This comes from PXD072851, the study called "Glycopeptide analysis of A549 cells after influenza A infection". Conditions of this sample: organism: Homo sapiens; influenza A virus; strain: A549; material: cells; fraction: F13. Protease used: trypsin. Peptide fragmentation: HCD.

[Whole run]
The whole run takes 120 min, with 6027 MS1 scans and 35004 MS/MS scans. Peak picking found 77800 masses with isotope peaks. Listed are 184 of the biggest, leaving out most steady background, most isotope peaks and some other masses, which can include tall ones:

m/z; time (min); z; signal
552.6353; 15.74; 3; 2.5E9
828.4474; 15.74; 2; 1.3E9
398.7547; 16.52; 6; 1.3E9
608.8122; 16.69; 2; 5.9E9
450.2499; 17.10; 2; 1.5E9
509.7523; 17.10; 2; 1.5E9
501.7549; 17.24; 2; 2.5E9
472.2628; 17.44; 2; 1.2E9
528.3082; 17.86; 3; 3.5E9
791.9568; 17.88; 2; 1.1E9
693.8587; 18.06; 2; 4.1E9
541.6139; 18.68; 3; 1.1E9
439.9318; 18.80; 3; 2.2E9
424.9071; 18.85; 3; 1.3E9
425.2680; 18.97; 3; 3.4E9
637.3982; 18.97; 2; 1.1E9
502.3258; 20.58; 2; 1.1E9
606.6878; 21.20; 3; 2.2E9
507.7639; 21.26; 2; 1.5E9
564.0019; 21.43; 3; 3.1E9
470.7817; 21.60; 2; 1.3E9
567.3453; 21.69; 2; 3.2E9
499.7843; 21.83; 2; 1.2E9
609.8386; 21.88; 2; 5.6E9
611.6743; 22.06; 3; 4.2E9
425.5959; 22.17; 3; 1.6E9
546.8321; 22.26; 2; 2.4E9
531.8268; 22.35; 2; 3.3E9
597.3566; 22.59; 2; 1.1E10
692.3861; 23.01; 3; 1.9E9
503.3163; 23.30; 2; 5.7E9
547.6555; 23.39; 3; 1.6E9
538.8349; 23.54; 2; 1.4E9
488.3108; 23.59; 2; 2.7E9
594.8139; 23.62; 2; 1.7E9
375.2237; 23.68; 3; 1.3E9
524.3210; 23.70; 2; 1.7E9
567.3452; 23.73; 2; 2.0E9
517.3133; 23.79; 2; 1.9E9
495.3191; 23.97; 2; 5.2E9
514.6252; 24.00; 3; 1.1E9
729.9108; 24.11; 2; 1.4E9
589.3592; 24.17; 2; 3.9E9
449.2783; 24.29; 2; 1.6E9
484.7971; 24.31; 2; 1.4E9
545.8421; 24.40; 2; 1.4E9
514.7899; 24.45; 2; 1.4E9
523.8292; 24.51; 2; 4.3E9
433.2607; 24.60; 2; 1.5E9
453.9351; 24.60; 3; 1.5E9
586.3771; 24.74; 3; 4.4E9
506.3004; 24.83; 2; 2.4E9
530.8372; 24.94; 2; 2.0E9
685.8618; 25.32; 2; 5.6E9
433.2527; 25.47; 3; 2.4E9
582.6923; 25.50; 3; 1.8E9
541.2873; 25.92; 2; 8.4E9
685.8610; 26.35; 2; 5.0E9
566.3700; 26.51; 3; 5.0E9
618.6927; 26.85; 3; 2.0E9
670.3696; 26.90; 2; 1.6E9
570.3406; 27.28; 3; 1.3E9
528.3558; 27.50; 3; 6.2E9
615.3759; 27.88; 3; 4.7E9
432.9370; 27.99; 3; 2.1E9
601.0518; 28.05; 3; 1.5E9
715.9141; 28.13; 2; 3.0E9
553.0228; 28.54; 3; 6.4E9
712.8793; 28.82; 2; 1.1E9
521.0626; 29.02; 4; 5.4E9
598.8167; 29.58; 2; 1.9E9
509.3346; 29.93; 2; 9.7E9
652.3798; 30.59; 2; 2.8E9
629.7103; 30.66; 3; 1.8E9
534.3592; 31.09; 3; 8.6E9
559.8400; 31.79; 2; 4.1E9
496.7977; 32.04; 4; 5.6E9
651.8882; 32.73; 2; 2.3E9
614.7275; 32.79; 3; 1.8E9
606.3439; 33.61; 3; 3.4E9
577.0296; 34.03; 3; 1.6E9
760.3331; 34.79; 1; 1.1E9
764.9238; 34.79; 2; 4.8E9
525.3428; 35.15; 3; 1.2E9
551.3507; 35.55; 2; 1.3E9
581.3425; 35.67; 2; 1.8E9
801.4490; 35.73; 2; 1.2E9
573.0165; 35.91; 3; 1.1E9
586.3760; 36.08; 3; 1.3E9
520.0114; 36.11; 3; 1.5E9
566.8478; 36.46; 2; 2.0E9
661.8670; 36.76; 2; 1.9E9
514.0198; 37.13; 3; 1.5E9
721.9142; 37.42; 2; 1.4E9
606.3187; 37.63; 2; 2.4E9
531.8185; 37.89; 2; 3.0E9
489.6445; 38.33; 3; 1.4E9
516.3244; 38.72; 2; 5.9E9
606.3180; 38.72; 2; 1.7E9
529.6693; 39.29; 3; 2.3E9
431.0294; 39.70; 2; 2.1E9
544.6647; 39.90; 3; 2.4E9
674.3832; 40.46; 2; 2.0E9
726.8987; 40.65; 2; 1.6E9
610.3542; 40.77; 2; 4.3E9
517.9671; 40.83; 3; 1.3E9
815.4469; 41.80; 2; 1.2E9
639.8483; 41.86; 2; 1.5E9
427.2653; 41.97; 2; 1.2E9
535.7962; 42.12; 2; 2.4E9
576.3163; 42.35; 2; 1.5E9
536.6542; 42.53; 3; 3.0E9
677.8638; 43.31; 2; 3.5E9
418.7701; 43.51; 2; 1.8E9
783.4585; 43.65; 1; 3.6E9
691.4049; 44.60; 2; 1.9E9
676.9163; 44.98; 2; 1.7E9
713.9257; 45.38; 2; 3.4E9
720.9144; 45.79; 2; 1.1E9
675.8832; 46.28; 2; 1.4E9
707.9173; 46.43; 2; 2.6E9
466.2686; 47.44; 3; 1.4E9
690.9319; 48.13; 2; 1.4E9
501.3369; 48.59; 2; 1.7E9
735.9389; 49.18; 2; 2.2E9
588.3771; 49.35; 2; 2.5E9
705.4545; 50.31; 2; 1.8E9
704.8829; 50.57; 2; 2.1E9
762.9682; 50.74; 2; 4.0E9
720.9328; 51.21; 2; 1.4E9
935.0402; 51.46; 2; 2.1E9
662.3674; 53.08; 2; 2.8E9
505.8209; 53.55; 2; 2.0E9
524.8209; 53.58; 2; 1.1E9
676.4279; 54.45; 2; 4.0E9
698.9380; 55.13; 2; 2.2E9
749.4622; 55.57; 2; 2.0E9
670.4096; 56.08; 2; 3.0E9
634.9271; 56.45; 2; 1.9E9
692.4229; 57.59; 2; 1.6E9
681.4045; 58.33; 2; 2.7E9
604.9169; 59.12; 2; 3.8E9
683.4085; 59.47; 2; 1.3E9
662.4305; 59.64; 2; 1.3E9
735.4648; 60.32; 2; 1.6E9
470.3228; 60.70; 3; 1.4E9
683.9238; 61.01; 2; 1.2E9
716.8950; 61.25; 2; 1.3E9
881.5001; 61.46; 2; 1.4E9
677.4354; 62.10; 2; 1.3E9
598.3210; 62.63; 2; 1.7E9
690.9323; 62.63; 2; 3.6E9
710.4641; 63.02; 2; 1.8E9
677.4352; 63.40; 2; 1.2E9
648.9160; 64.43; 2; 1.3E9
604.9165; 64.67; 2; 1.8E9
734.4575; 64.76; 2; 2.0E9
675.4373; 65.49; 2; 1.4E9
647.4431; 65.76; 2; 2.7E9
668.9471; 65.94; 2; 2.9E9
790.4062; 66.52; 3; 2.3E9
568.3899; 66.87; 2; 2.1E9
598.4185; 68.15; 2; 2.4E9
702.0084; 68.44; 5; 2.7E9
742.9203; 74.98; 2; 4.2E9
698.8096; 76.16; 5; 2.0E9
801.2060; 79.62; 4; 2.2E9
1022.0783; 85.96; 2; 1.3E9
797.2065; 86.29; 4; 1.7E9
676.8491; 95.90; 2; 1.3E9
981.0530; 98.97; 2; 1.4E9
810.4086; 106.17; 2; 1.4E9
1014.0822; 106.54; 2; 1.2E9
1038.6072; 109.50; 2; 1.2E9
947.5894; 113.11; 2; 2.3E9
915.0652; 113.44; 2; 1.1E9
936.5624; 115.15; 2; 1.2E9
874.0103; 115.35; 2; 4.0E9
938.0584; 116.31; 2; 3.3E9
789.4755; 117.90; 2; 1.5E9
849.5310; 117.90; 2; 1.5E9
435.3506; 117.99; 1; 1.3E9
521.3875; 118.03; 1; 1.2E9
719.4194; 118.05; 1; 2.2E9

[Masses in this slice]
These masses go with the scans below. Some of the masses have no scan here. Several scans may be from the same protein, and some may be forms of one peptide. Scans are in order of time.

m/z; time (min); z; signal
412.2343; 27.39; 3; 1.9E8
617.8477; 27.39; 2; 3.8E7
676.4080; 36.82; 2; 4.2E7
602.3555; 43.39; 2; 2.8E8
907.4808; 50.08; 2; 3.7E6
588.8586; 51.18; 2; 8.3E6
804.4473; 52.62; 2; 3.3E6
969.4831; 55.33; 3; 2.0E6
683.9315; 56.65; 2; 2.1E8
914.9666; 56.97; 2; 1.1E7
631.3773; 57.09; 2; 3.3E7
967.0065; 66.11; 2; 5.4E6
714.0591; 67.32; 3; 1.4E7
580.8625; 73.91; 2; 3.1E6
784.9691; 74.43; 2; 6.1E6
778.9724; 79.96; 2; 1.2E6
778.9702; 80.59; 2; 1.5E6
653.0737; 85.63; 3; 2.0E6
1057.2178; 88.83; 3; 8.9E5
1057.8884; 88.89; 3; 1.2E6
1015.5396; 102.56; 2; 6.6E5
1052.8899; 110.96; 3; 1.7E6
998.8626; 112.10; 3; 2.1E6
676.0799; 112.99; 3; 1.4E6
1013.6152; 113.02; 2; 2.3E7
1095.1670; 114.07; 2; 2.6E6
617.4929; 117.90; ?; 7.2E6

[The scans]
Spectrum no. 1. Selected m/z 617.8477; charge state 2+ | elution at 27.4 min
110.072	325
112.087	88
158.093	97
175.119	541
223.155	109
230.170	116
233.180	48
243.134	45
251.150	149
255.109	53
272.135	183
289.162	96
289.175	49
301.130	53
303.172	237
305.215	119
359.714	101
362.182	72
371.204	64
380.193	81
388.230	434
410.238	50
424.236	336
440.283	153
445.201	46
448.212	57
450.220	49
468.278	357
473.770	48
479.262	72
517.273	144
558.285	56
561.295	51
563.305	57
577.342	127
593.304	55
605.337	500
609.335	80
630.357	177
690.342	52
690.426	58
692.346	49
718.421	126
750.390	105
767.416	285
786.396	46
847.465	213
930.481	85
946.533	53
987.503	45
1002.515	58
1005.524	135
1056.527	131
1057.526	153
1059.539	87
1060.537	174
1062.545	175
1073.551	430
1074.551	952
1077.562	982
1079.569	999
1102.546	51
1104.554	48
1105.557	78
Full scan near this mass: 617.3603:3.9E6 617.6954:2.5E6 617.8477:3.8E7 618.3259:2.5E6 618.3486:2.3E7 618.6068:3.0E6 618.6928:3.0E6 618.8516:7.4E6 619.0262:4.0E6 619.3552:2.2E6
Fragment matches: 175.119 (y1), 289.162 (y2), 388.230 (y3), 517.273 (y4), 630.357 (y5), 767.416 (y6), 468.278 (b1), 605.337 (b2), 718.421 (b3), 847.465 (b4), 424.236 (b4(2+)), 946.533 (b5), 473.770 (b5(2+)), 158.093 (y1-NH3), 272.135 (y2-NH3), 371.204 (y3-NH3), 750.390 (y6-NH3), 440.283 (a1), 577.342 (a2), 690.426 (a3), 609.335 (precursor-NH3(2+)), 223.155 (internal-HI-CO), 243.134 (internal-IE), 251.150 (internal-HI), 362.182 (internal-HIE-H2O), 380.193 (internal-HIE), 479.262 (internal-HIEV), 110.072 (H immonium), 112.087 (R-NH3 immonium), 305.215 (tag ion)
Peptide call: (tmtpro)-YHIEVNR
Est. probability: 99%
Source protein: 116 kDa U5 small nuclear ribonucleoprotein component (EFTUD2, Q15029)

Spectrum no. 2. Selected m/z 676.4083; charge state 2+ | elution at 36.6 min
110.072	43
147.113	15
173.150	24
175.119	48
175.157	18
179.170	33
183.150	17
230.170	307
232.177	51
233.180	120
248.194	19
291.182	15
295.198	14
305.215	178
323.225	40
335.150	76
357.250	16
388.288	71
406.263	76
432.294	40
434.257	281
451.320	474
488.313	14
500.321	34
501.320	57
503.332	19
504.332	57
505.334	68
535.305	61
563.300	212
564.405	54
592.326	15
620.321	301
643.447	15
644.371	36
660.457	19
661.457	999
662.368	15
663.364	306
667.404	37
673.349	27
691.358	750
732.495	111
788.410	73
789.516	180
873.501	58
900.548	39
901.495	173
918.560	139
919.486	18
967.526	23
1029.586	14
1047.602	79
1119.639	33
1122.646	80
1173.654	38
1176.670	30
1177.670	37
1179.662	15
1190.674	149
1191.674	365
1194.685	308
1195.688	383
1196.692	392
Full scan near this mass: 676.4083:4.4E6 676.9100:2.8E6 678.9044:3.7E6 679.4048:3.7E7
Fragment matches: 451.320 (y1), 564.405 (y2), 661.457 (y3), 732.495 (y4), 789.516 (y5), 918.560 (y6), 434.257 (b1), 563.300 (b2), 620.321 (b3), 691.358 (b4), 788.410 (b5), 901.495 (b6), 643.447 (y3-H2O), 900.548 (y6-H2O), 673.349 (b4-H2O), 406.263 (a1), 535.305 (a2), 592.326 (a3), 663.364 (a4), 873.501 (a6), 667.404 (precursor-H2O(2+)), 305.215 (tag ion)
Peptide call: (tmtpro)-EEGAPLK(tmtpro)
Est. probability: 99%
Source protein: Polyhomeotic-like protein 2 (PHC2, Q8IXK0)

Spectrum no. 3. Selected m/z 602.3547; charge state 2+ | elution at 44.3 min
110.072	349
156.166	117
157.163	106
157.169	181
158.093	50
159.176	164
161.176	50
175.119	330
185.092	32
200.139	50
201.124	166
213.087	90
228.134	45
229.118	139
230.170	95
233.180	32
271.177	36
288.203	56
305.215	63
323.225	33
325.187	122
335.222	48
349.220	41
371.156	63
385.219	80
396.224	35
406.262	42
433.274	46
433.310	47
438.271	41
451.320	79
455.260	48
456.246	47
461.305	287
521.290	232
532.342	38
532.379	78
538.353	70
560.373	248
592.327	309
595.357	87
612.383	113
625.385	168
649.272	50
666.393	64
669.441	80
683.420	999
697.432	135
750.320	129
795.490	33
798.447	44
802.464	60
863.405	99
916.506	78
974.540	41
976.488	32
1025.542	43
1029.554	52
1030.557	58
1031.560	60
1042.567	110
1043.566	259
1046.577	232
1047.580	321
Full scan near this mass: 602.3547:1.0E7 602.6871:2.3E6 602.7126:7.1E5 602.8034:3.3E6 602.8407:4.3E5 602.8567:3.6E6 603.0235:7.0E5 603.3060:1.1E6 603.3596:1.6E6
Fragment matches: 175.119 (y1), 288.203 (y2), 612.383 (y5), 683.420 (y6), 798.447 (y7), 406.262 (b1), 521.290 (b2), 592.327 (b3), 802.464 (b5), 916.506 (b6), 158.093 (y1-NH3), 271.177 (y2-NH3), 385.219 (y3-NH3), 595.357 (y5-NH3), 666.393 (y6-NH3), 325.187 (internal-PLN), 396.224 (internal-APLN), 438.271 (internal-PLNI), 305.215 (tag ion)
Peptide call: (tmtpro)-TDAPLNIR
Est. probability: 99%
Source protein: Heat shock protein 75 kDa, mitochondrial (TRAP1, Q12931)

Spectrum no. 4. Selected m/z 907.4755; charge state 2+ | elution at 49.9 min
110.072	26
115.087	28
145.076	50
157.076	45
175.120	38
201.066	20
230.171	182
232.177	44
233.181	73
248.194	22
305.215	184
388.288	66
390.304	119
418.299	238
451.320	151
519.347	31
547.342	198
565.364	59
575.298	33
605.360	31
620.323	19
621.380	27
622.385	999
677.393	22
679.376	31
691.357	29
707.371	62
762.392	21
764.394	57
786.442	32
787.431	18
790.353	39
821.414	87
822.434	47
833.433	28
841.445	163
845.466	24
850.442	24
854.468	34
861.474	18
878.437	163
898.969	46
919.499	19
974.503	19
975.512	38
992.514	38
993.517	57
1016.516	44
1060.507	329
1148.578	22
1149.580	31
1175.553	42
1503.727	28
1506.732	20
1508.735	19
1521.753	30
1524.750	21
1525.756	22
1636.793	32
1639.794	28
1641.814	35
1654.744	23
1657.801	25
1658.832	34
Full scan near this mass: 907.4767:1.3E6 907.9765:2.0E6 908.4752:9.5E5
Fragment matches: nothing assigned
Peptide call: none found

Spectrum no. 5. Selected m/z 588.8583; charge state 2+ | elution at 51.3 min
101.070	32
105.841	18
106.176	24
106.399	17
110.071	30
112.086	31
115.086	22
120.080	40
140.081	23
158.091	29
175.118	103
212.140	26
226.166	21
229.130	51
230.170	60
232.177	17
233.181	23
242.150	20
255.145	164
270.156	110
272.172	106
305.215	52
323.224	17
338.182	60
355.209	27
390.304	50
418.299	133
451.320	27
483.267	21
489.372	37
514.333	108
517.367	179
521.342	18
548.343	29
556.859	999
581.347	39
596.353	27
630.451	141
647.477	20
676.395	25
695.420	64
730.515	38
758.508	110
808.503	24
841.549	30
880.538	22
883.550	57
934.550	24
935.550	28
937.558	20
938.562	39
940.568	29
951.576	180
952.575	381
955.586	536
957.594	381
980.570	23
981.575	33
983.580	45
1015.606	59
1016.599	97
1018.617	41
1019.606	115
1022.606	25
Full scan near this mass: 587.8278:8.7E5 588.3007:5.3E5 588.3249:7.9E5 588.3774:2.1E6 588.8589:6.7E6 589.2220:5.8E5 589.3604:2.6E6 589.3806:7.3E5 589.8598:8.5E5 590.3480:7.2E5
Fragment matches: 175.118 (y1), 272.172 (y2), 418.299 (b1), 517.367 (b2), 630.451 (b3), 758.508 (b4), 158.091 (y1-NH3), 255.145 (y2-NH3), 355.209 (y3-CH4SO), 483.267 (y4-CH4SO), 596.353 (y5-CH4SO), 695.420 (y6-CH4SO), 841.549 (b5-CH4SO), 390.304 (a1), 489.372 (a2), 730.515 (a4), 556.859 (precursor-CH4SO(2+)), 101.070 (Q immonium), 112.086 (R-NH3 immonium), 305.215 (tag ion)
Peptide call: (tmtpro)-LVLQM(ox)PR
Est. probability: 99%
Source protein: Elongator complex protein 1 (ELP1, O95163)

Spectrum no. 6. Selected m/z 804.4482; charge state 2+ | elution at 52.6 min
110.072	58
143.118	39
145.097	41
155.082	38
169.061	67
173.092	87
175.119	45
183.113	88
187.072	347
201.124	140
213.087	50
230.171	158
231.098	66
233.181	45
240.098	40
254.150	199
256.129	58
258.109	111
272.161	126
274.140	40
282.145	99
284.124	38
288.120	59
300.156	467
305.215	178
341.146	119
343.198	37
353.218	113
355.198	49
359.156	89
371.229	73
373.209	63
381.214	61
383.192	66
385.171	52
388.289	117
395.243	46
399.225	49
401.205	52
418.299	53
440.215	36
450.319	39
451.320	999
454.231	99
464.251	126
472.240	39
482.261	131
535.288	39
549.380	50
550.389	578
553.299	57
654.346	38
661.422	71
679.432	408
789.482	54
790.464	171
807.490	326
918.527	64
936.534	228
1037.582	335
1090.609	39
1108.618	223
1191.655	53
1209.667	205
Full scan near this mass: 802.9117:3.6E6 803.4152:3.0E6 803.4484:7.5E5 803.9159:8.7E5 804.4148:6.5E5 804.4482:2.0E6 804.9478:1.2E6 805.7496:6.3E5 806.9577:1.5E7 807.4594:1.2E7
Fragment matches: 451.320 (y1), 550.389 (y2), 679.432 (y3), 807.490 (y4), 936.534 (y5), 1037.582 (y6), 1108.618 (y7), 1209.667 (y8), 187.072 (b2), 300.156 (b3), 399.225 (b4), 661.422 (y3-H2O), 789.482 (y4-H2O), 790.464 (y4-NH3), 918.527 (y5-H2O), 1090.609 (y7-H2O), 1191.655 (y8-H2O), 169.061 (b2-H2O), 282.145 (b3-H2O), 381.214 (b4-H2O), 482.261 (b5-H2O), 553.299 (b6-H2O), 654.346 (b7-H2O), 272.161 (a3), 371.229 (a4), 145.097 (internal-TA-CO), 155.082 (internal-TA-H2O), 173.092 (internal-TA), 183.113 (internal-VT-H2O), 201.124 (internal-VT), 213.087 (internal-TE-H2O), 231.098 (internal-TE), 240.098 (internal-EQ-H2O), 256.129 (internal-TAT-H2O), 258.109 (internal-EQ), 274.140 (internal-TAT), 341.146 (internal-TEQ-H2O), 359.156 (internal-TEQ), 373.209 (internal-VTAT), 305.215 (tag ion)
Peptide call: EGIVTATEQEVK(tmtpro)
Est. probability: 99%
Source protein: Heat shock protein 75 kDa, mitochondrial (TRAP1, Q12931)

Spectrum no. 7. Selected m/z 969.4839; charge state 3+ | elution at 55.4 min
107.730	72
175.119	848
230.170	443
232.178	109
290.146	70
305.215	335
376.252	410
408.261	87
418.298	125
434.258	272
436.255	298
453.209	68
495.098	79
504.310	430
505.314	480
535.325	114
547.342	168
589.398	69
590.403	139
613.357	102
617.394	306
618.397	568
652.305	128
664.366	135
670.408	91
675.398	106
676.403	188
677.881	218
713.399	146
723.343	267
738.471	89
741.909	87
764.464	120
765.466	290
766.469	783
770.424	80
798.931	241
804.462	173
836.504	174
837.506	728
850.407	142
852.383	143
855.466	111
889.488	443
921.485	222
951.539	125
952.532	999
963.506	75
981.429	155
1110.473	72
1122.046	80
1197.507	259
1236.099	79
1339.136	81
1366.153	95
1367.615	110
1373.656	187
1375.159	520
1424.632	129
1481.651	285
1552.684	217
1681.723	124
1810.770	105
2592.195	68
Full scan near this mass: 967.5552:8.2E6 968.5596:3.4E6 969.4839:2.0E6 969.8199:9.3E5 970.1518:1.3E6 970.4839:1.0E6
Fragment matches: 175.119 (y1), 290.146 (y2), 453.209 (y3), 652.305 (y5), 723.343 (y6), 852.383 (y7), 981.429 (y8), 1110.473 (y9), 1197.507 (y10), 1367.615 (y12), 1424.632 (y13), 1481.651 (y14), 1552.684 (y15), 1681.723 (y16), 1810.770 (y17), 1122.046 (y18(2+)), 1236.099 (y20(2+)), 436.255 (b1), 535.325 (b2), 664.366 (b3), 613.357 (b5(2+)), 677.881 (b6(2+)), 713.399 (b7(2+)), 741.909 (b8(2+)), 770.424 (b9(2+)), 798.931 (b10(2+)), 855.466 (b11(2+)), 963.506 (b13(2+)), 408.261 (a1), 305.215 (tag ion)
Peptide call: (tmtpro)-MVEK(tmtpro)EEAGGGISEEEAAQYDR
Est. probability: 99%
Source protein: SUMO-activating enzyme subunit 1 (SAE1, Q9UBE0)

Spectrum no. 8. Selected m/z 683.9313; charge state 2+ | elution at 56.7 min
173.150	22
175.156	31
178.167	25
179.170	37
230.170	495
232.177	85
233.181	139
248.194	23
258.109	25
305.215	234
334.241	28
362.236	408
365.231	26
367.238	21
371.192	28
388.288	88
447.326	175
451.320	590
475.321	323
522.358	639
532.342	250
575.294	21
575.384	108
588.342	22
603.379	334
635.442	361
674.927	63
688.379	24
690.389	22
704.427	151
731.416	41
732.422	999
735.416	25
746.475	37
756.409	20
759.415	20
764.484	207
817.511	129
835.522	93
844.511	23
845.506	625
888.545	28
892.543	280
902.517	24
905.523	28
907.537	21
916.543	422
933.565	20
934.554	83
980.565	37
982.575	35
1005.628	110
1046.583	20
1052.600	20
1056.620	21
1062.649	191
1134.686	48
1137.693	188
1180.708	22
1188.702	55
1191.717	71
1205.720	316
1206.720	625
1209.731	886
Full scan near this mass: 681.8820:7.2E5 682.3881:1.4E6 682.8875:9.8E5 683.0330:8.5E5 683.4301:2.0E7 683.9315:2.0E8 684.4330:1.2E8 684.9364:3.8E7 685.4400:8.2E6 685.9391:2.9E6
Fragment matches: 451.320 (y1), 522.358 (y2), 635.442 (y3), 764.484 (y4), 835.522 (y5), 892.543 (y6), 1005.628 (y7), 362.236 (b1), 475.321 (b2), 532.342 (b3), 603.379 (b4), 732.422 (b5), 845.506 (b6), 916.543 (b7), 746.475 (y4-H2O), 817.511 (y5-H2O), 334.241 (a1), 447.326 (a2), 575.384 (a4), 704.427 (a5), 888.545 (a7), 674.927 (precursor-H2O(2+)), 258.109 (internal-GAE), 371.192 (internal-LGAE), 305.215 (tag ion)
Peptide call: (tmtpro)-GLGAEIAK(tmtpro)
Est. probability: 99%
Source protein: SUMO-activating enzyme subunit 1 (SAE1, Q9UBE0)

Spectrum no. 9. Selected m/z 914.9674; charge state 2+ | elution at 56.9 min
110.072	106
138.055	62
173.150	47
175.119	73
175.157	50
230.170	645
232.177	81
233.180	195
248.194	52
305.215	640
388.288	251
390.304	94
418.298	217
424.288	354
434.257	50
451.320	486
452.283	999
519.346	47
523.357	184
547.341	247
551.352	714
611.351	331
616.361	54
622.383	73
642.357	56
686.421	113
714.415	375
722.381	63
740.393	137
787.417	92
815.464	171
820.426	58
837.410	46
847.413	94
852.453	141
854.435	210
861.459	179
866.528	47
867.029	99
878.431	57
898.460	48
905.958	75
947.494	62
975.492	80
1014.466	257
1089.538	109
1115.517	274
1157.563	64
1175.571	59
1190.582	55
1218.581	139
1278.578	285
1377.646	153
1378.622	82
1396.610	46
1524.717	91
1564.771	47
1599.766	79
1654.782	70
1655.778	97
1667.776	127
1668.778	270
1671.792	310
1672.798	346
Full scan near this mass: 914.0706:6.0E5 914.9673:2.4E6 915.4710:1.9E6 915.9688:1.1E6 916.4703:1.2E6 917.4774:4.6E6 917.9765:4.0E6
Fragment matches: 451.320 (y1), 611.351 (y2), 740.393 (y3), 854.435 (y4), 1014.466 (y5), 1115.517 (y6), 1278.578 (y7), 1377.646 (y8), 452.283 (b1), 551.352 (b2), 714.415 (b3), 815.464 (b4), 975.492 (b5), 1089.538 (b6), 1218.581 (b7), 1378.622 (b8), 722.381 (y3-H2O), 837.410 (y4-NH3), 424.288 (a1), 523.357 (a2), 686.421 (a3), 947.494 (a5), 1190.582 (a7), 905.958 (precursor-H2O(2+)), 305.215 (tag ion)
Peptide call: (tmtpro)-FVYTC(cam)NEC(cam)K(tmtpro)
Est. probability: 99%
Source protein: CREB-binding protein (CREBBP, Q92793) (or a close relative)

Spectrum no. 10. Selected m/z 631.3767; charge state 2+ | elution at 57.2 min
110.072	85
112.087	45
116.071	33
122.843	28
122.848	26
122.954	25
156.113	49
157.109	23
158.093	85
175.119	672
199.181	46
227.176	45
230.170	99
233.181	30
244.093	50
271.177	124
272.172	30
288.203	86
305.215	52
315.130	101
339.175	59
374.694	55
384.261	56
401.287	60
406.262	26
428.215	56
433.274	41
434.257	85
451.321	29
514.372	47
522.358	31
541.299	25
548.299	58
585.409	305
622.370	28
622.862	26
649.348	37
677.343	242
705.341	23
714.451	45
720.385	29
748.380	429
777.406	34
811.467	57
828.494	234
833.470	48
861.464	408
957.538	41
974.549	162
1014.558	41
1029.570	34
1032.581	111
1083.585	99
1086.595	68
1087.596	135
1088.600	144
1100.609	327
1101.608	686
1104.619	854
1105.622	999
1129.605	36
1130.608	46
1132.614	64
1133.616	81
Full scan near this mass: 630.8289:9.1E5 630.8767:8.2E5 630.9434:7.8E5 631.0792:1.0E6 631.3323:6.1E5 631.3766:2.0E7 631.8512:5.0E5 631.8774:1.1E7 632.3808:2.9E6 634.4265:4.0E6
Fragment matches: 175.119 (y1), 288.203 (y2), 401.287 (y3), 514.372 (y4), 585.409 (y5), 714.451 (y6), 828.494 (y7), 434.257 (b1), 548.299 (b2), 677.343 (b3), 748.380 (b4), 861.464 (b5), 974.549 (b6), 157.109 (y1-H2O), 158.093 (y1-NH3), 271.177 (y2-NH3), 384.261 (y3-NH3), 811.467 (y7-NH3), 406.262 (a1), 649.348 (a3), 720.385 (a4), 833.470 (a5), 622.370 (precursor-H2O(2+)), 622.862 (precursor-NH3(2+)), 199.181 (internal-LL-CO), 227.176 (internal-LL), 244.093 (internal-NE), 315.130 (internal-NEA), 428.215 (internal-NEAL), 112.087 (R-NH3 immonium), 305.215 (tag ion)
Peptide call: (tmtpro)-ENEALLLR
Est. probability: 99%
Source protein: Fermitin family homolog 2 (FERMT2, Q96AC1)

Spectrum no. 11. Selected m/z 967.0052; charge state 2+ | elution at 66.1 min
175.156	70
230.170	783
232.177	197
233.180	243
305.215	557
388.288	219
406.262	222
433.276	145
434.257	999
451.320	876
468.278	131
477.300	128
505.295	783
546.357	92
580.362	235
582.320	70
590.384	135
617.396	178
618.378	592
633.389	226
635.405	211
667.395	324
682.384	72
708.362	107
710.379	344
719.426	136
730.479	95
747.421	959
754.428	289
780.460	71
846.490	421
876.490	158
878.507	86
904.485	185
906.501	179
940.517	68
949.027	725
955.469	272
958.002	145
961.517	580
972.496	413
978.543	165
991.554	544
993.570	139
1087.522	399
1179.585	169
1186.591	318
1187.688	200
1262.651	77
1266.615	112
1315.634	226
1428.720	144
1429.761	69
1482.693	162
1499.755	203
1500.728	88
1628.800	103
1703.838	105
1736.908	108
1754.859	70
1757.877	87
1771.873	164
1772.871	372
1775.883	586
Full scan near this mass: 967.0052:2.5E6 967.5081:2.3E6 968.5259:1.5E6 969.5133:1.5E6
Fragment matches: 451.320 (y1), 580.362 (y2), 667.395 (y3), 754.428 (y4), 972.496 (y5), 1087.522 (y6), 1186.591 (y7), 1315.634 (y8), 1428.720 (y9), 1499.755 (y10), 434.257 (b1), 505.295 (b2), 618.378 (b3), 747.421 (b4), 846.490 (b5), 961.517 (b6), 1179.585 (b7), 1266.615 (b8), 1482.693 (b10), 955.469 (y5-NH3), 406.262 (a1), 477.300 (a2), 590.384 (a3), 719.426 (a4), 958.002 (precursor-H2O(2+)), 305.215 (tag ion)
Peptide call: (tmtpro)-EALEVDW(diox)SSEK(tmtpro)
Est. probability: 90%
Source protein: SUMO-activating enzyme subunit 1 (SAE1, Q9UBE0)

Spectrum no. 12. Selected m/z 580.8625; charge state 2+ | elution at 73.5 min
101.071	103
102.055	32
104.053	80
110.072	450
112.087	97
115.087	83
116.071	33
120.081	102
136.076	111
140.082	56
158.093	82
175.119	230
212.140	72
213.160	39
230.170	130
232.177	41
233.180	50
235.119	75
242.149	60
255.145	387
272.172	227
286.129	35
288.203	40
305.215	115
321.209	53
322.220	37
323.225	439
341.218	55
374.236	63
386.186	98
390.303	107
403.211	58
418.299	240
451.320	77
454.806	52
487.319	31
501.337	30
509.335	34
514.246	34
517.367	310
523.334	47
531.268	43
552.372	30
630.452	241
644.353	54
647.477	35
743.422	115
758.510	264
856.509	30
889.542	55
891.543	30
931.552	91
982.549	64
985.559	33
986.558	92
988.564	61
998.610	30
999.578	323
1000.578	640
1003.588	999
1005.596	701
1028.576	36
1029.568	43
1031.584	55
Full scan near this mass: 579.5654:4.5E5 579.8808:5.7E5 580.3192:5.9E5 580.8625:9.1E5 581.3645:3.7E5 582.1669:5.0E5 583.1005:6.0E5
Compared with scan 5, this peptide measures about 15.99 Da lighter. The peaks in common include scan 5's b1, b2, b3, b4, y1 and y2.
Fragment matches: 175.119 (y1), 272.172 (y2), 403.211 (y3), 531.268 (y4), 644.353 (y5), 743.422 (y6), 418.299 (b1), 517.367 (b2), 630.452 (b3), 758.510 (b4), 889.542 (b5), 158.093 (y1-NH3), 255.145 (y2-NH3), 386.186 (y3-NH3), 514.246 (y4-NH3), 390.303 (a1), 341.218 (internal-VLQ), 101.071 (Q immonium), 104.053 (M immonium), 112.087 (R-NH3 immonium), 305.215 (tag ion)
Peptide call: (tmtpro)-LVLQMPR
Est. probability: 99%
Source protein: Elongator complex protein 1 (ELP1, O95163)

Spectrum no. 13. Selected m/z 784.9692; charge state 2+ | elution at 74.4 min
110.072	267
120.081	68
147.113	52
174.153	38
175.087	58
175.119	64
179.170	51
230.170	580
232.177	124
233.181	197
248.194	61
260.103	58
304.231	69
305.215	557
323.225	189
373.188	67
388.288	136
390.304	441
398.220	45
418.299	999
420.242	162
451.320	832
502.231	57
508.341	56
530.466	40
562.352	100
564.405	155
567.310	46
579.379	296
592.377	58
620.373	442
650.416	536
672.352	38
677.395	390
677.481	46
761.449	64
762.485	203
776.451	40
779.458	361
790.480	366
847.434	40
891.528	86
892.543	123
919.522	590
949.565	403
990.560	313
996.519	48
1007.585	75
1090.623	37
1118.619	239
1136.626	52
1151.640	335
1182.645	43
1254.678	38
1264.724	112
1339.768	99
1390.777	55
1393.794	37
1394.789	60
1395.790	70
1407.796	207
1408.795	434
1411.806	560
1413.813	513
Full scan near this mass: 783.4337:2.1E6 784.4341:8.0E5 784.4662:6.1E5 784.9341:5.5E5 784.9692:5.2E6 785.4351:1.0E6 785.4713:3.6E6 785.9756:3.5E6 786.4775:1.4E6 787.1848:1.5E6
Fragment matches: 451.320 (y1), 579.379 (y2), 650.416 (y3), 779.458 (y4), 892.543 (y5), 949.565 (y6), 1151.640 (y7), 418.299 (b1), 620.373 (b2), 677.395 (b3), 790.480 (b4), 919.522 (b5), 990.560 (b6), 1118.619 (b7), 562.352 (y2-NH3), 761.449 (y4-H2O), 390.304 (a1), 592.377 (a2), 762.485 (a4), 891.528 (a5), 1090.623 (a7), 776.451 (precursor-NH3(2+)), 260.103 (internal-W(ox)G), 373.188 (internal-W(ox)GL), 502.231 (internal-W(ox)GLE), 305.215 (tag ion)
Peptide call: (tmtpro)-LW(ox)GLEAQK(tmtpro)
Est. probability: 90%
Source protein: SUMO-activating enzyme subunit 1 (SAE1, Q9UBE0)

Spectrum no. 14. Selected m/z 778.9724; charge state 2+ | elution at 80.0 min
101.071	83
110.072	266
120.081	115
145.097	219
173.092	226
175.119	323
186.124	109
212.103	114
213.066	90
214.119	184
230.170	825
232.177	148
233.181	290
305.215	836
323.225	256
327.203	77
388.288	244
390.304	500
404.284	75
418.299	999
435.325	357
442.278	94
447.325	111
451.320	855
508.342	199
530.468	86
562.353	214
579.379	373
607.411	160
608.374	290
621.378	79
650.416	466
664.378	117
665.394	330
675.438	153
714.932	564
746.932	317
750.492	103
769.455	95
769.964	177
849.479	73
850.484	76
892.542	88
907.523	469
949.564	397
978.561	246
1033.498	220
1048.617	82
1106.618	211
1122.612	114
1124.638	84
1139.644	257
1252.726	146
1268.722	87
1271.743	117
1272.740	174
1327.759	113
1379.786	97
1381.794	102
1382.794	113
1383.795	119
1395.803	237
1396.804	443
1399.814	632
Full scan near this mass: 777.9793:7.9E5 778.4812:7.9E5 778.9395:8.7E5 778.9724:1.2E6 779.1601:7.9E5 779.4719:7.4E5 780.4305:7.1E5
Against scan 13, this peptide measures about 11.99 Da lighter. The peaks in common include scan 13's b1, y1, y2, y3, y5 and y6. Shifted by that mass: scan 13's b2 to 608.374, b3 to 665.394, b5 to 907.523, b6 to 978.561, b7 to 1106.618.
Fragment matches: 451.320 (y1), 579.379 (y2), 650.416 (y3), 892.542 (y5), 949.564 (y6), 1139.644 (y7), 418.299 (b1), 608.374 (b2), 665.394 (b3), 907.523 (b5), 978.561 (b6), 1106.618 (b7), 562.353 (y2-NH3), 1122.612 (y7-NH3), 390.304 (a1), 769.964 (precursor-H2O(2+)), 101.071 (Q immonium), 305.215 (tag ion)
Peptide call: (tmtpro)-LW(kyn)GLEAQK(tmtpro)
Est. probability: 90%
Source protein: SUMO-activating enzyme subunit 1 (SAE1, Q9UBE0)

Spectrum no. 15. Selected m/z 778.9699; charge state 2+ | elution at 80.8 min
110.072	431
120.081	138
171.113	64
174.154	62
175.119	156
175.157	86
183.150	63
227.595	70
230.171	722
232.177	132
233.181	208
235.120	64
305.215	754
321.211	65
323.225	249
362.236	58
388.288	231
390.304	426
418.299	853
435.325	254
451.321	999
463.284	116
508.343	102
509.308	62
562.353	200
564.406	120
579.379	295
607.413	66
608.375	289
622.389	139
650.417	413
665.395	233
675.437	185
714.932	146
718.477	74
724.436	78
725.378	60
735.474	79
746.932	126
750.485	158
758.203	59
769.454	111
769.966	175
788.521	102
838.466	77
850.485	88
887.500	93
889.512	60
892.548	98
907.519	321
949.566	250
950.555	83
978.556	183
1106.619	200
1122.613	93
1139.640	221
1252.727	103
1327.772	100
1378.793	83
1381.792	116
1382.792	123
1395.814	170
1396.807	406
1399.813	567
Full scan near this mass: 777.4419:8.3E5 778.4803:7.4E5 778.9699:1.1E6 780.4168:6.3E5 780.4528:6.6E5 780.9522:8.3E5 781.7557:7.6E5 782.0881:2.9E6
Same precursor as scan 14. Shared peaks include that scan's b6, b7, y1, y2, y3, y5, y6 and y7.
Fragment matches: 451.321 (y1), 579.379 (y2), 650.417 (y3), 892.548 (y5), 949.566 (y6), 1139.640 (y7), 418.299 (b1), 608.375 (b2), 665.395 (b3), 907.519 (b5), 978.556 (b6), 1106.619 (b7), 562.353 (y2-NH3), 1122.613 (y7-NH3), 889.512 (b5-H2O), 390.304 (a1), 769.966 (precursor-H2O(2+)), 171.113 (internal-GL), 305.215 (tag ion)
Peptide call: (tmtpro)-LW(kyn)GLEAQK(tmtpro)
Est. probability: 90%
Source protein: SUMO-activating enzyme subunit 1 (SAE1, Q9UBE0)

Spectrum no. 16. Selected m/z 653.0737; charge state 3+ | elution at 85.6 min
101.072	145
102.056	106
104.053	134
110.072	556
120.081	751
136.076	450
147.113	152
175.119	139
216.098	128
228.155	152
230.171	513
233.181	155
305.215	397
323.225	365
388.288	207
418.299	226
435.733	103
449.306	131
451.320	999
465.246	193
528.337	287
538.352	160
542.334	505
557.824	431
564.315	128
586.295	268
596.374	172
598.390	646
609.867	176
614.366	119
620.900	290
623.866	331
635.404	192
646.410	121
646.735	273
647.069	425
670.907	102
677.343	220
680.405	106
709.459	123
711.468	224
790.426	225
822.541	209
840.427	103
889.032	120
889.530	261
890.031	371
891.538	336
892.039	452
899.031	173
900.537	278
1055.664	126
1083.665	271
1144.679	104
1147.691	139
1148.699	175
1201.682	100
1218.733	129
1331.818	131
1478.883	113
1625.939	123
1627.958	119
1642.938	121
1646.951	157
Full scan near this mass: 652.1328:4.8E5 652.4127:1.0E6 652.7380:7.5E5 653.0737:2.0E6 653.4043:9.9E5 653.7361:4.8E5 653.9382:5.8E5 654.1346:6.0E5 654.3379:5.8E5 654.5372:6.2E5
Fragment matches: 451.320 (y1), 598.390 (y2), 711.468 (y3), 1083.665 (b8), 542.334 (b8(2+)), 623.866 (b9(2+)), 680.405 (b10(2+)), 1055.664 (a8), 647.069 (precursor-H2O(3+)), 101.072 (Q immonium), 120.081 (F immonium), 136.076 (Y immonium), 305.215 (tag ion)
Peptide call: (tmtpro)-RLPGVAGQYLFK(tmtpro)
Est. probability: 75%
Source protein: RNA N(6)-adenosine-methyltransferase METTL16 (METTL16, Q86W50), if the peptide is right

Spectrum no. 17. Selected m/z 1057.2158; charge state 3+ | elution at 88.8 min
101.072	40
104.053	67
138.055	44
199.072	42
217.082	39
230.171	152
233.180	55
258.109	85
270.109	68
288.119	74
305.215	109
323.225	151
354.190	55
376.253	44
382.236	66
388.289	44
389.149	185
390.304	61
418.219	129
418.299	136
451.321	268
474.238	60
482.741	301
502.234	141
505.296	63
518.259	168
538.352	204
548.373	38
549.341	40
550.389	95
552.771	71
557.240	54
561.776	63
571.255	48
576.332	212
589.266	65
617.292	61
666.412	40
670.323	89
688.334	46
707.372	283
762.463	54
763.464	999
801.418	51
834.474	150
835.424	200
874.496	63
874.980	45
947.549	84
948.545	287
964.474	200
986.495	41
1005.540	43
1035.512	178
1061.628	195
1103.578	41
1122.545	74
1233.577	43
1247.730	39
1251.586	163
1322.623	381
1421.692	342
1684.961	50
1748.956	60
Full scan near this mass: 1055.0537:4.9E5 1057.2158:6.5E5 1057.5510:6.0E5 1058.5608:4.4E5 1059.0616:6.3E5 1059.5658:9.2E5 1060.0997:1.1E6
Fragment matches: 451.321 (y1), 538.352 (y2), 666.412 (y3), 763.464 (y4), 382.236 (y4(2+)), 948.545 (y6), 1061.628 (y7), 1247.730 (y9), 1748.956 (y14), 874.980 (y14(2+)), 376.253 (b1), 505.296 (b2), 576.332 (b3), 707.372 (b4), 835.424 (b5), 964.474 (b6), 1035.512 (b7), 1122.545 (b8), 1251.586 (b9), 1322.623 (b10), 1421.692 (b11), 874.496 (y5-NH3), 1684.961 (y14-CH4SO), 1233.577 (b9-H2O), 199.072 (internal-SE-H2O), 217.082 (internal-SE), 258.109 (internal-QE), 270.109 (internal-EAS-H2O), 288.119 (internal-EAS), 389.149 (internal-MQE), 502.234 (internal-PSGM(ox)L), 589.266 (internal-PSGM(ox)LS), 101.072 (Q immonium), 104.053 (M immonium), 305.215 (tag ion)
Peptide call: (tmtpro)-AEAMQEASEAVPSGM(ox)LSVLGQPQSK(tmtpro)
Est. probability: 99%
Source protein: Malonyl-CoA-acyl carrier protein transacylase, mitochondrial (MCAT, Q8IVS2)

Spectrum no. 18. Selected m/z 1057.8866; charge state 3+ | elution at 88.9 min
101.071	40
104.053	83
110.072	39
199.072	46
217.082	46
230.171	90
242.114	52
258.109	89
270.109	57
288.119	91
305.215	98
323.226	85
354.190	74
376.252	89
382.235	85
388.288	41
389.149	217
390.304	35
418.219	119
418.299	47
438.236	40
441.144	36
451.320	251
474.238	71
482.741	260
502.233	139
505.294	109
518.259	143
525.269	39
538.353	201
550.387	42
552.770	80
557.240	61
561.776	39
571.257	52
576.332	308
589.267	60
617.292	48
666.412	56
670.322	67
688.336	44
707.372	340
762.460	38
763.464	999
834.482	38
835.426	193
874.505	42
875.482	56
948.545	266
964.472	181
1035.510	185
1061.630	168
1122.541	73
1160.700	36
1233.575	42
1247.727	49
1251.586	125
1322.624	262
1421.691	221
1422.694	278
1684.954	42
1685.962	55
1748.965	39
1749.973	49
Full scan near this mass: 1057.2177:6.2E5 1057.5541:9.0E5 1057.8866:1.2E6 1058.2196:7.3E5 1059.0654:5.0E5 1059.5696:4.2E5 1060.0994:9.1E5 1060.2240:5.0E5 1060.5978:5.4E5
Fragment matches: 451.320 (y1), 538.353 (y2), 666.412 (y3), 763.464 (y4), 382.235 (y4(2+)), 948.545 (y6), 1061.630 (y7), 1160.700 (y8), 1247.727 (y9), 1748.965 (y14), 376.252 (b1), 505.294 (b2), 576.332 (b3), 707.372 (b4), 835.426 (b5), 964.472 (b6), 1035.510 (b7), 1122.541 (b8), 1251.586 (b9), 1322.624 (b10), 1421.691 (b11), 1684.954 (y14-CH4SO), 1233.575 (b9-H2O), 199.072 (internal-SE-H2O), 217.082 (internal-SE), 242.114 (internal-PSG), 258.109 (internal-QE), 270.109 (internal-EAS-H2O), 288.119 (internal-EAS), 389.149 (internal-MQE), 502.233 (internal-PSGM(ox)L), 589.267 (internal-PSGM(ox)LS), 101.071 (Q immonium), 104.053 (M immonium), 305.215 (tag ion), 1422.694 (b11 isotope), 1685.962 (y14-CH4SO isotope), 1749.973 (y14 isotope)
Peptide call: (tmtpro)-AEAMQEASEAVPSGM(ox)LSVLGQPQSK(tmtpro) picked at isotope +2
Est. probability: 98%
Source protein: Malonyl-CoA-acyl carrier protein transacylase, mitochondrial (MCAT, Q8IVS2)

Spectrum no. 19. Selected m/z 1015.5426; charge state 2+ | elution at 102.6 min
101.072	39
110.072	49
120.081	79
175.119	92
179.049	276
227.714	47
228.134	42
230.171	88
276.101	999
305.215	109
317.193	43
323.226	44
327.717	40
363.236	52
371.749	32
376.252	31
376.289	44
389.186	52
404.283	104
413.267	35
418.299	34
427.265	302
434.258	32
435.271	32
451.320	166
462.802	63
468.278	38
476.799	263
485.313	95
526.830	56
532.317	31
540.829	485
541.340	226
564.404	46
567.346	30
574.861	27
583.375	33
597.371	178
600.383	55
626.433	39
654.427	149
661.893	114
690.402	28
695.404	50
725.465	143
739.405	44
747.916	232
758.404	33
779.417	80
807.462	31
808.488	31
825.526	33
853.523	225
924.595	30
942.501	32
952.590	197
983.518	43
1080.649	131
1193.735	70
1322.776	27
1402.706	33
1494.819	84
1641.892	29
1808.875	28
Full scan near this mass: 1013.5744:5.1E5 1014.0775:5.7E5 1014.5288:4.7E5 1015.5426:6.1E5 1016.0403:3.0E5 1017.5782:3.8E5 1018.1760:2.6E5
Fragment matches: 179.049 (y1), 276.101 (y2), 389.186 (y3), 404.283 (b1), 541.340 (b2), 654.427 (b3), 725.465 (b4), 853.523 (b5), 952.590 (b6), 1080.649 (b7), 540.829 (b7(2+)), 1193.735 (b8), 597.371 (b8(2+)), 1322.776 (b9), 661.893 (b9(2+)), 690.402 (b10(2+)), 1494.819 (b11), 747.916 (b11(2+)), 1641.892 (b12), 532.317 (b7-NH3(2+)), 739.405 (b11-NH3(2+)), 376.289 (a1), 626.433 (a3), 825.526 (a5), 924.595 (a6), 228.134 (internal-QV), 101.072 (Q immonium), 110.072 (H immonium), 120.081 (F immonium), 305.215 (tag ion)
Peptide call: (tmtpro)-VHLAQVQIEGDFLPC(cam)
Est. probability: 99%
Source protein: Protein DDI1 homolog 2 (DDI2, Q5TDH0)

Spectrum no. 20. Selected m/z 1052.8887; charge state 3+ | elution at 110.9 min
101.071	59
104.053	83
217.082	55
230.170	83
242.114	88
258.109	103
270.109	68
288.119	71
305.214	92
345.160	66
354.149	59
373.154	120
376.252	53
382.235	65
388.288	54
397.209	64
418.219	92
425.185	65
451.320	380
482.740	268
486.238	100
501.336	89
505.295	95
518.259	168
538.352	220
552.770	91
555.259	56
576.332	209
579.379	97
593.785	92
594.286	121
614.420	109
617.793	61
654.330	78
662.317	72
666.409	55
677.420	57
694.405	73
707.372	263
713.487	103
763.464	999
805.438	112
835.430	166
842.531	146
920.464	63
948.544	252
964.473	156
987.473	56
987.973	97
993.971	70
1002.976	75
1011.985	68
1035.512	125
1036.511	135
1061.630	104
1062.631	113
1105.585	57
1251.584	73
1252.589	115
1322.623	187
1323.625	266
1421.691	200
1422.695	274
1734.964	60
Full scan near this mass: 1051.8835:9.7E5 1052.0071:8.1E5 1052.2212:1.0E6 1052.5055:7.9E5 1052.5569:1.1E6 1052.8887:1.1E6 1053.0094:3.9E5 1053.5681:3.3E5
Fragment matches: 451.320 (y1), 538.352 (y2), 666.409 (y3), 763.464 (y4), 382.235 (y4(2+)), 948.544 (y6), 1061.630 (y7), 376.252 (b1), 505.295 (b2), 576.332 (b3), 707.372 (b4), 835.430 (b5), 964.473 (b6), 1035.512 (b7), 1251.584 (b9), 1322.623 (b10), 1421.691 (b11), 217.082 (internal-SE), 242.114 (internal-PSG), 258.109 (internal-QE), 270.109 (internal-EAS-H2O), 288.119 (internal-EAS), 373.154 (internal-PSGM), 397.209 (internal-EAVP), 486.238 (internal-PSGML), 101.071 (Q immonium), 104.053 (M immonium), 305.214 (tag ion), 1036.511 (b7 isotope), 1062.631 (y7 isotope), 1252.589 (b9 isotope), 1323.625 (b10 isotope), 1422.695 (b11 isotope)
Peptide call: (tmtpro)-AEAMQEASEAVPSGMLSVLGQPQSK(tmtpro) picked at isotope +3
Est. probability: 99%
Source protein: Malonyl-CoA-acyl carrier protein transacylase, mitochondrial (MCAT, Q8IVS2)

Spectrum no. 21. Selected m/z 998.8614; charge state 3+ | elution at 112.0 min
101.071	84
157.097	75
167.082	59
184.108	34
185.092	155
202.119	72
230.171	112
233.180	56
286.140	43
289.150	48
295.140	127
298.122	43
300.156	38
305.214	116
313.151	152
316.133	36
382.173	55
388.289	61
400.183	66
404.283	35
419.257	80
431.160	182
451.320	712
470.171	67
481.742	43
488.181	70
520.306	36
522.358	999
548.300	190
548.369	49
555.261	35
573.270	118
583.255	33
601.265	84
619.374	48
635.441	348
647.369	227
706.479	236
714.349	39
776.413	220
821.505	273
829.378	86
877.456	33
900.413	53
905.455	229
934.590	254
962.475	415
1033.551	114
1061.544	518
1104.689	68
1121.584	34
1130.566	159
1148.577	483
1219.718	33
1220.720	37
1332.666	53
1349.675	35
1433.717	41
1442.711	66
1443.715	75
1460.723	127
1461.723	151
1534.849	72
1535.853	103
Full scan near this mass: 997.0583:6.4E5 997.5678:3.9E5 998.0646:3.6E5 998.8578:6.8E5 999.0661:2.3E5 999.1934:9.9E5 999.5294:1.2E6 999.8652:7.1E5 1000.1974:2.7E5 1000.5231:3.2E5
Fragment matches: 451.320 (y1), 522.358 (y2), 635.441 (y3), 706.479 (y4), 821.505 (y5), 934.590 (y6), 1104.689 (y8), 1219.718 (y9), 1534.849 (y12), 419.257 (b1), 548.300 (b2), 647.369 (b3), 776.413 (b4), 905.455 (b5), 962.475 (b6), 1061.544 (b7), 1148.577 (b8), 1332.666 (b10), 1460.723 (b11), 1130.566 (b8-H2O), 1442.711 (b11-H2O), 520.306 (a2), 619.374 (a3), 877.456 (a5), 1033.551 (a7), 157.097 (internal-GV), 167.082 (internal-SP-H2O), 185.092 (internal-SP), 286.140 (internal-EGV), 295.140 (internal-PSQ-H2O), 298.122 (internal-PSM-H2O), 300.156 (internal-LDA), 313.151 (internal-PSQ), 316.133 (internal-PSM), 400.183 (internal-SPSQ), 431.160 (internal-PSMD), 488.181 (internal-PSMDG), 601.265 (internal-PSMDGI), 101.071 (Q immonium), 305.214 (tag ion), 1220.720 (y9 isotope), 1443.715 (b11-H2O isotope), 1461.723 (b11 isotope), 1535.853 (y12 isotope)
Peptide call: (tmtpro)-NEVEEGVSPSQPSMDGILDAIAK(tmtpro)
Est. probability: 99%
Source protein: Exocyst complex component 3 (EXOC3, O60645)

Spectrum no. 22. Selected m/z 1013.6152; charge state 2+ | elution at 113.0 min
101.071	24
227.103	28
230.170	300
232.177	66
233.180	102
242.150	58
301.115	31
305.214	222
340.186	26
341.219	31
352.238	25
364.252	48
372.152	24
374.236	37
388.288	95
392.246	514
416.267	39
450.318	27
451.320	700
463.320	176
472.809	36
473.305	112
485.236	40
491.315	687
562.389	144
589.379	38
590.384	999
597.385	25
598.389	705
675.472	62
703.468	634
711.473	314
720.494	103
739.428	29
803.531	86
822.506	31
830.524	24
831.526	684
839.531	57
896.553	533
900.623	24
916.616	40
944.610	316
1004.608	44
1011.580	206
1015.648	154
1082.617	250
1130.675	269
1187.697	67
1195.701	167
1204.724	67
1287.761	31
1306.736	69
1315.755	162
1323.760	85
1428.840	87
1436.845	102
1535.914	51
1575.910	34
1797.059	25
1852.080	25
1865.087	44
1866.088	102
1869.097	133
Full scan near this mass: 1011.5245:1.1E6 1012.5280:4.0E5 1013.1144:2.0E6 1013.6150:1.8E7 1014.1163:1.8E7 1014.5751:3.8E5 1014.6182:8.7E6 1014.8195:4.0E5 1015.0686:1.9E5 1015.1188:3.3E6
Fragment matches: 451.320 (y1), 598.389 (y2), 711.473 (y3), 839.531 (y4), 896.553 (y5), 1011.580 (y6), 1082.617 (y7), 1195.701 (y8), 1323.760 (y9), 1436.845 (y10), 1535.914 (y11), 392.246 (b1), 491.315 (b2), 590.384 (b3), 703.468 (b4), 831.526 (b5), 944.610 (b6), 1015.648 (b7), 1130.675 (b8), 1187.697 (b9), 1315.755 (b10), 1428.840 (b11), 1575.910 (b12), 822.506 (y4-NH3), 1306.736 (y9-NH3), 473.305 (b2-H2O), 364.252 (a1), 463.320 (a2), 562.389 (a3), 675.472 (a4), 803.531 (a5), 916.616 (a6), 1287.761 (a10), 1004.608 (precursor-H2O(2+)), 242.150 (internal-LQ), 301.115 (internal-DGQ), 341.219 (internal-VLQ), 372.152 (internal-ADGQ), 101.071 (Q immonium), 305.214 (tag ion)
Peptide call: (tmtpro)-SVVLQLADGQIFK(tmtpro)
Est. probability: 99%
Source protein: Elongator complex protein 1 (ELP1, O95163)

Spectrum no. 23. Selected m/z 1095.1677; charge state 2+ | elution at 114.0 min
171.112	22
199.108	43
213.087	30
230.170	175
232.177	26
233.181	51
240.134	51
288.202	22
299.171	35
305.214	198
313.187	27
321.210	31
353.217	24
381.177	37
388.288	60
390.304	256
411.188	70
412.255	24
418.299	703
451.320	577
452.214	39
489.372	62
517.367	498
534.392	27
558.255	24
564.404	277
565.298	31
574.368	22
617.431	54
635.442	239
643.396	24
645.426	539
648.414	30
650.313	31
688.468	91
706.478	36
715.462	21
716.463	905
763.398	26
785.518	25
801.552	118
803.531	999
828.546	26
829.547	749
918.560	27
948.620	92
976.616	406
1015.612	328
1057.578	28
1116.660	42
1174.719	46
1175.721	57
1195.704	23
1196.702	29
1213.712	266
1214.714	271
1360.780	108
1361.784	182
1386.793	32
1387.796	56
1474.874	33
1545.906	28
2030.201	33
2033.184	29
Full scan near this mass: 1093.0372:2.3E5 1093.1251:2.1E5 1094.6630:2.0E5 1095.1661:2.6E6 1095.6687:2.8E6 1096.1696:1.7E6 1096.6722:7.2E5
Fragment matches: 451.320 (y1), 564.404 (y2), 635.442 (y3), 706.478 (y4), 803.531 (y5), 918.560 (y6), 1015.612 (y7), 1116.660 (y8), 1213.712 (y9), 1360.780 (y10), 418.299 (b1), 517.367 (b2), 645.426 (b3), 716.463 (b4), 829.547 (b5), 976.616 (b6), 1174.719 (b8), 1386.793 (b10), 688.468 (y4-H2O), 1195.704 (y9-H2O), 390.304 (a1), 489.372 (a2), 617.431 (a3), 801.552 (a5), 948.620 (a6), 171.112 (internal-PT-CO), 199.108 (internal-PT), 213.087 (internal-PD), 240.134 (internal-PAA), 299.171 (internal-VQA), 313.187 (internal-QAI), 353.217 (internal-PAAL), 381.177 (internal-PDPA), 411.188 (internal-PTPD), 412.255 (internal-VQAI), 452.214 (internal-PDPAA), 565.298 (internal-PDPAAL), 305.214 (tag ion), 1175.721 (b8 isotope), 1196.702 (y9-H2O isotope), 1214.714 (y9 isotope)
Peptide call: (tmtpro)-LVQAIFPTPDPAALK(tmtpro)
Est. probability: 99%
Source protein: CREB-binding protein (CREBBP, Q92793) (or a close relative)

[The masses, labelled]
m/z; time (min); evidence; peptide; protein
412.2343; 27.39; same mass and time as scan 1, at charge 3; (tmtpro)-YHIEVNR; EFTUD2
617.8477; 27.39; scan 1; (tmtpro)-YHIEVNR; EFTUD2
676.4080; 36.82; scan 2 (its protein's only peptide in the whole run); (tmtpro)-EEGAPLK(tmtpro); PHC2 (rests on one peptide)
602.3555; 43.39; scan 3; (tmtpro)-TDAPLNIR; TRAP1
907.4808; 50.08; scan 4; no label; -
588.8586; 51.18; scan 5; (tmtpro)-LVLQM(ox)PR; ELP1
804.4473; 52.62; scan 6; EGIVTATEQEVK(tmtpro); TRAP1
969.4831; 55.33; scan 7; (tmtpro)-MVEK(tmtpro)EEAGGGISEEEAAQYDR; SAE1
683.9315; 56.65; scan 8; (tmtpro)-GLGAEIAK(tmtpro); SAE1
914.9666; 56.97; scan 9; (tmtpro)-FVYTC(cam)NEC(cam)K(tmtpro); CREBBP (or a close relative)
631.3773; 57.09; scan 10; (tmtpro)-ENEALLLR; FERMT2
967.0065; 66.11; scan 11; (tmtpro)-EALEVDW(diox)SSEK(tmtpro); SAE1
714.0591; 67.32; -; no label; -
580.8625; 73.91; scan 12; (tmtpro)-LVLQMPR; ELP1
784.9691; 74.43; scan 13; (tmtpro)-LW(ox)GLEAQK(tmtpro); SAE1
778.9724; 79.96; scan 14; (tmtpro)-LW(kyn)GLEAQK(tmtpro); SAE1
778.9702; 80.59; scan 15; (tmtpro)-LW(kyn)GLEAQK(tmtpro); SAE1
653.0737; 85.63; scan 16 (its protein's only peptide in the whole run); (tmtpro)-RLPGVAGQYLFK(tmtpro) (uncertain); METTL16, if the peptide is right (rests on one peptide)
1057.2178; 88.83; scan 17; (tmtpro)-AEAMQEASEAVPSGM(ox)LSVLGQPQSK(tmtpro); MCAT
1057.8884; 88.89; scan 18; (tmtpro)-AEAMQEASEAVPSGM(ox)LSVLGQPQSK(tmtpro) picked at isotope +2; MCAT
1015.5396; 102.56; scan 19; (tmtpro)-VHLAQVQIEGDFLPC(cam); DDI2
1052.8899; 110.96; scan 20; (tmtpro)-AEAMQEASEAVPSGMLSVLGQPQSK(tmtpro) picked at isotope +3; MCAT
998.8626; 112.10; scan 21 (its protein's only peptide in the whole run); (tmtpro)-NEVEEGVSPSQPSMDGILDAIAK(tmtpro); EXOC3 (rests on one peptide)
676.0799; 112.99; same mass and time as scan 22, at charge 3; (tmtpro)-SVVLQLADGQIFK(tmtpro); ELP1
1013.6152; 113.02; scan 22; (tmtpro)-SVVLQLADGQIFK(tmtpro); ELP1
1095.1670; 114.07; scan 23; (tmtpro)-LVQAIFPTPDPAALK(tmtpro); CREBBP (or a close relative)
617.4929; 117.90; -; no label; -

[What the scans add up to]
- Scans 3 and 6: 2 peptides of Heat shock protein 75 kDa, mitochondrial (TRAP1, Q12931). These scans cover residues 333-340 and 450-461 of its 704 residues.
- Scans 5, 12 and 22: 2 peptides of Elongator complex protein 1 (ELP1, O95163). These scans cover residues 568-580 and 707-713 of its 1332 residues.
- Scans 7, 8, 11, 13, 14 and 15: 4 peptides of SUMO-activating enzyme subunit 1 (SAE1, Q9UBE0). These scans cover residues 1-21, 25-32, 46-53 and 218-228 of its 346 residues.
- Scans 9 and 23: 2 peptides of CREB-binding protein (CREBBP, Q92793). These scans cover residues 608-622 and 1703-1711 of its 2442 residues. Each could also come from a close relative.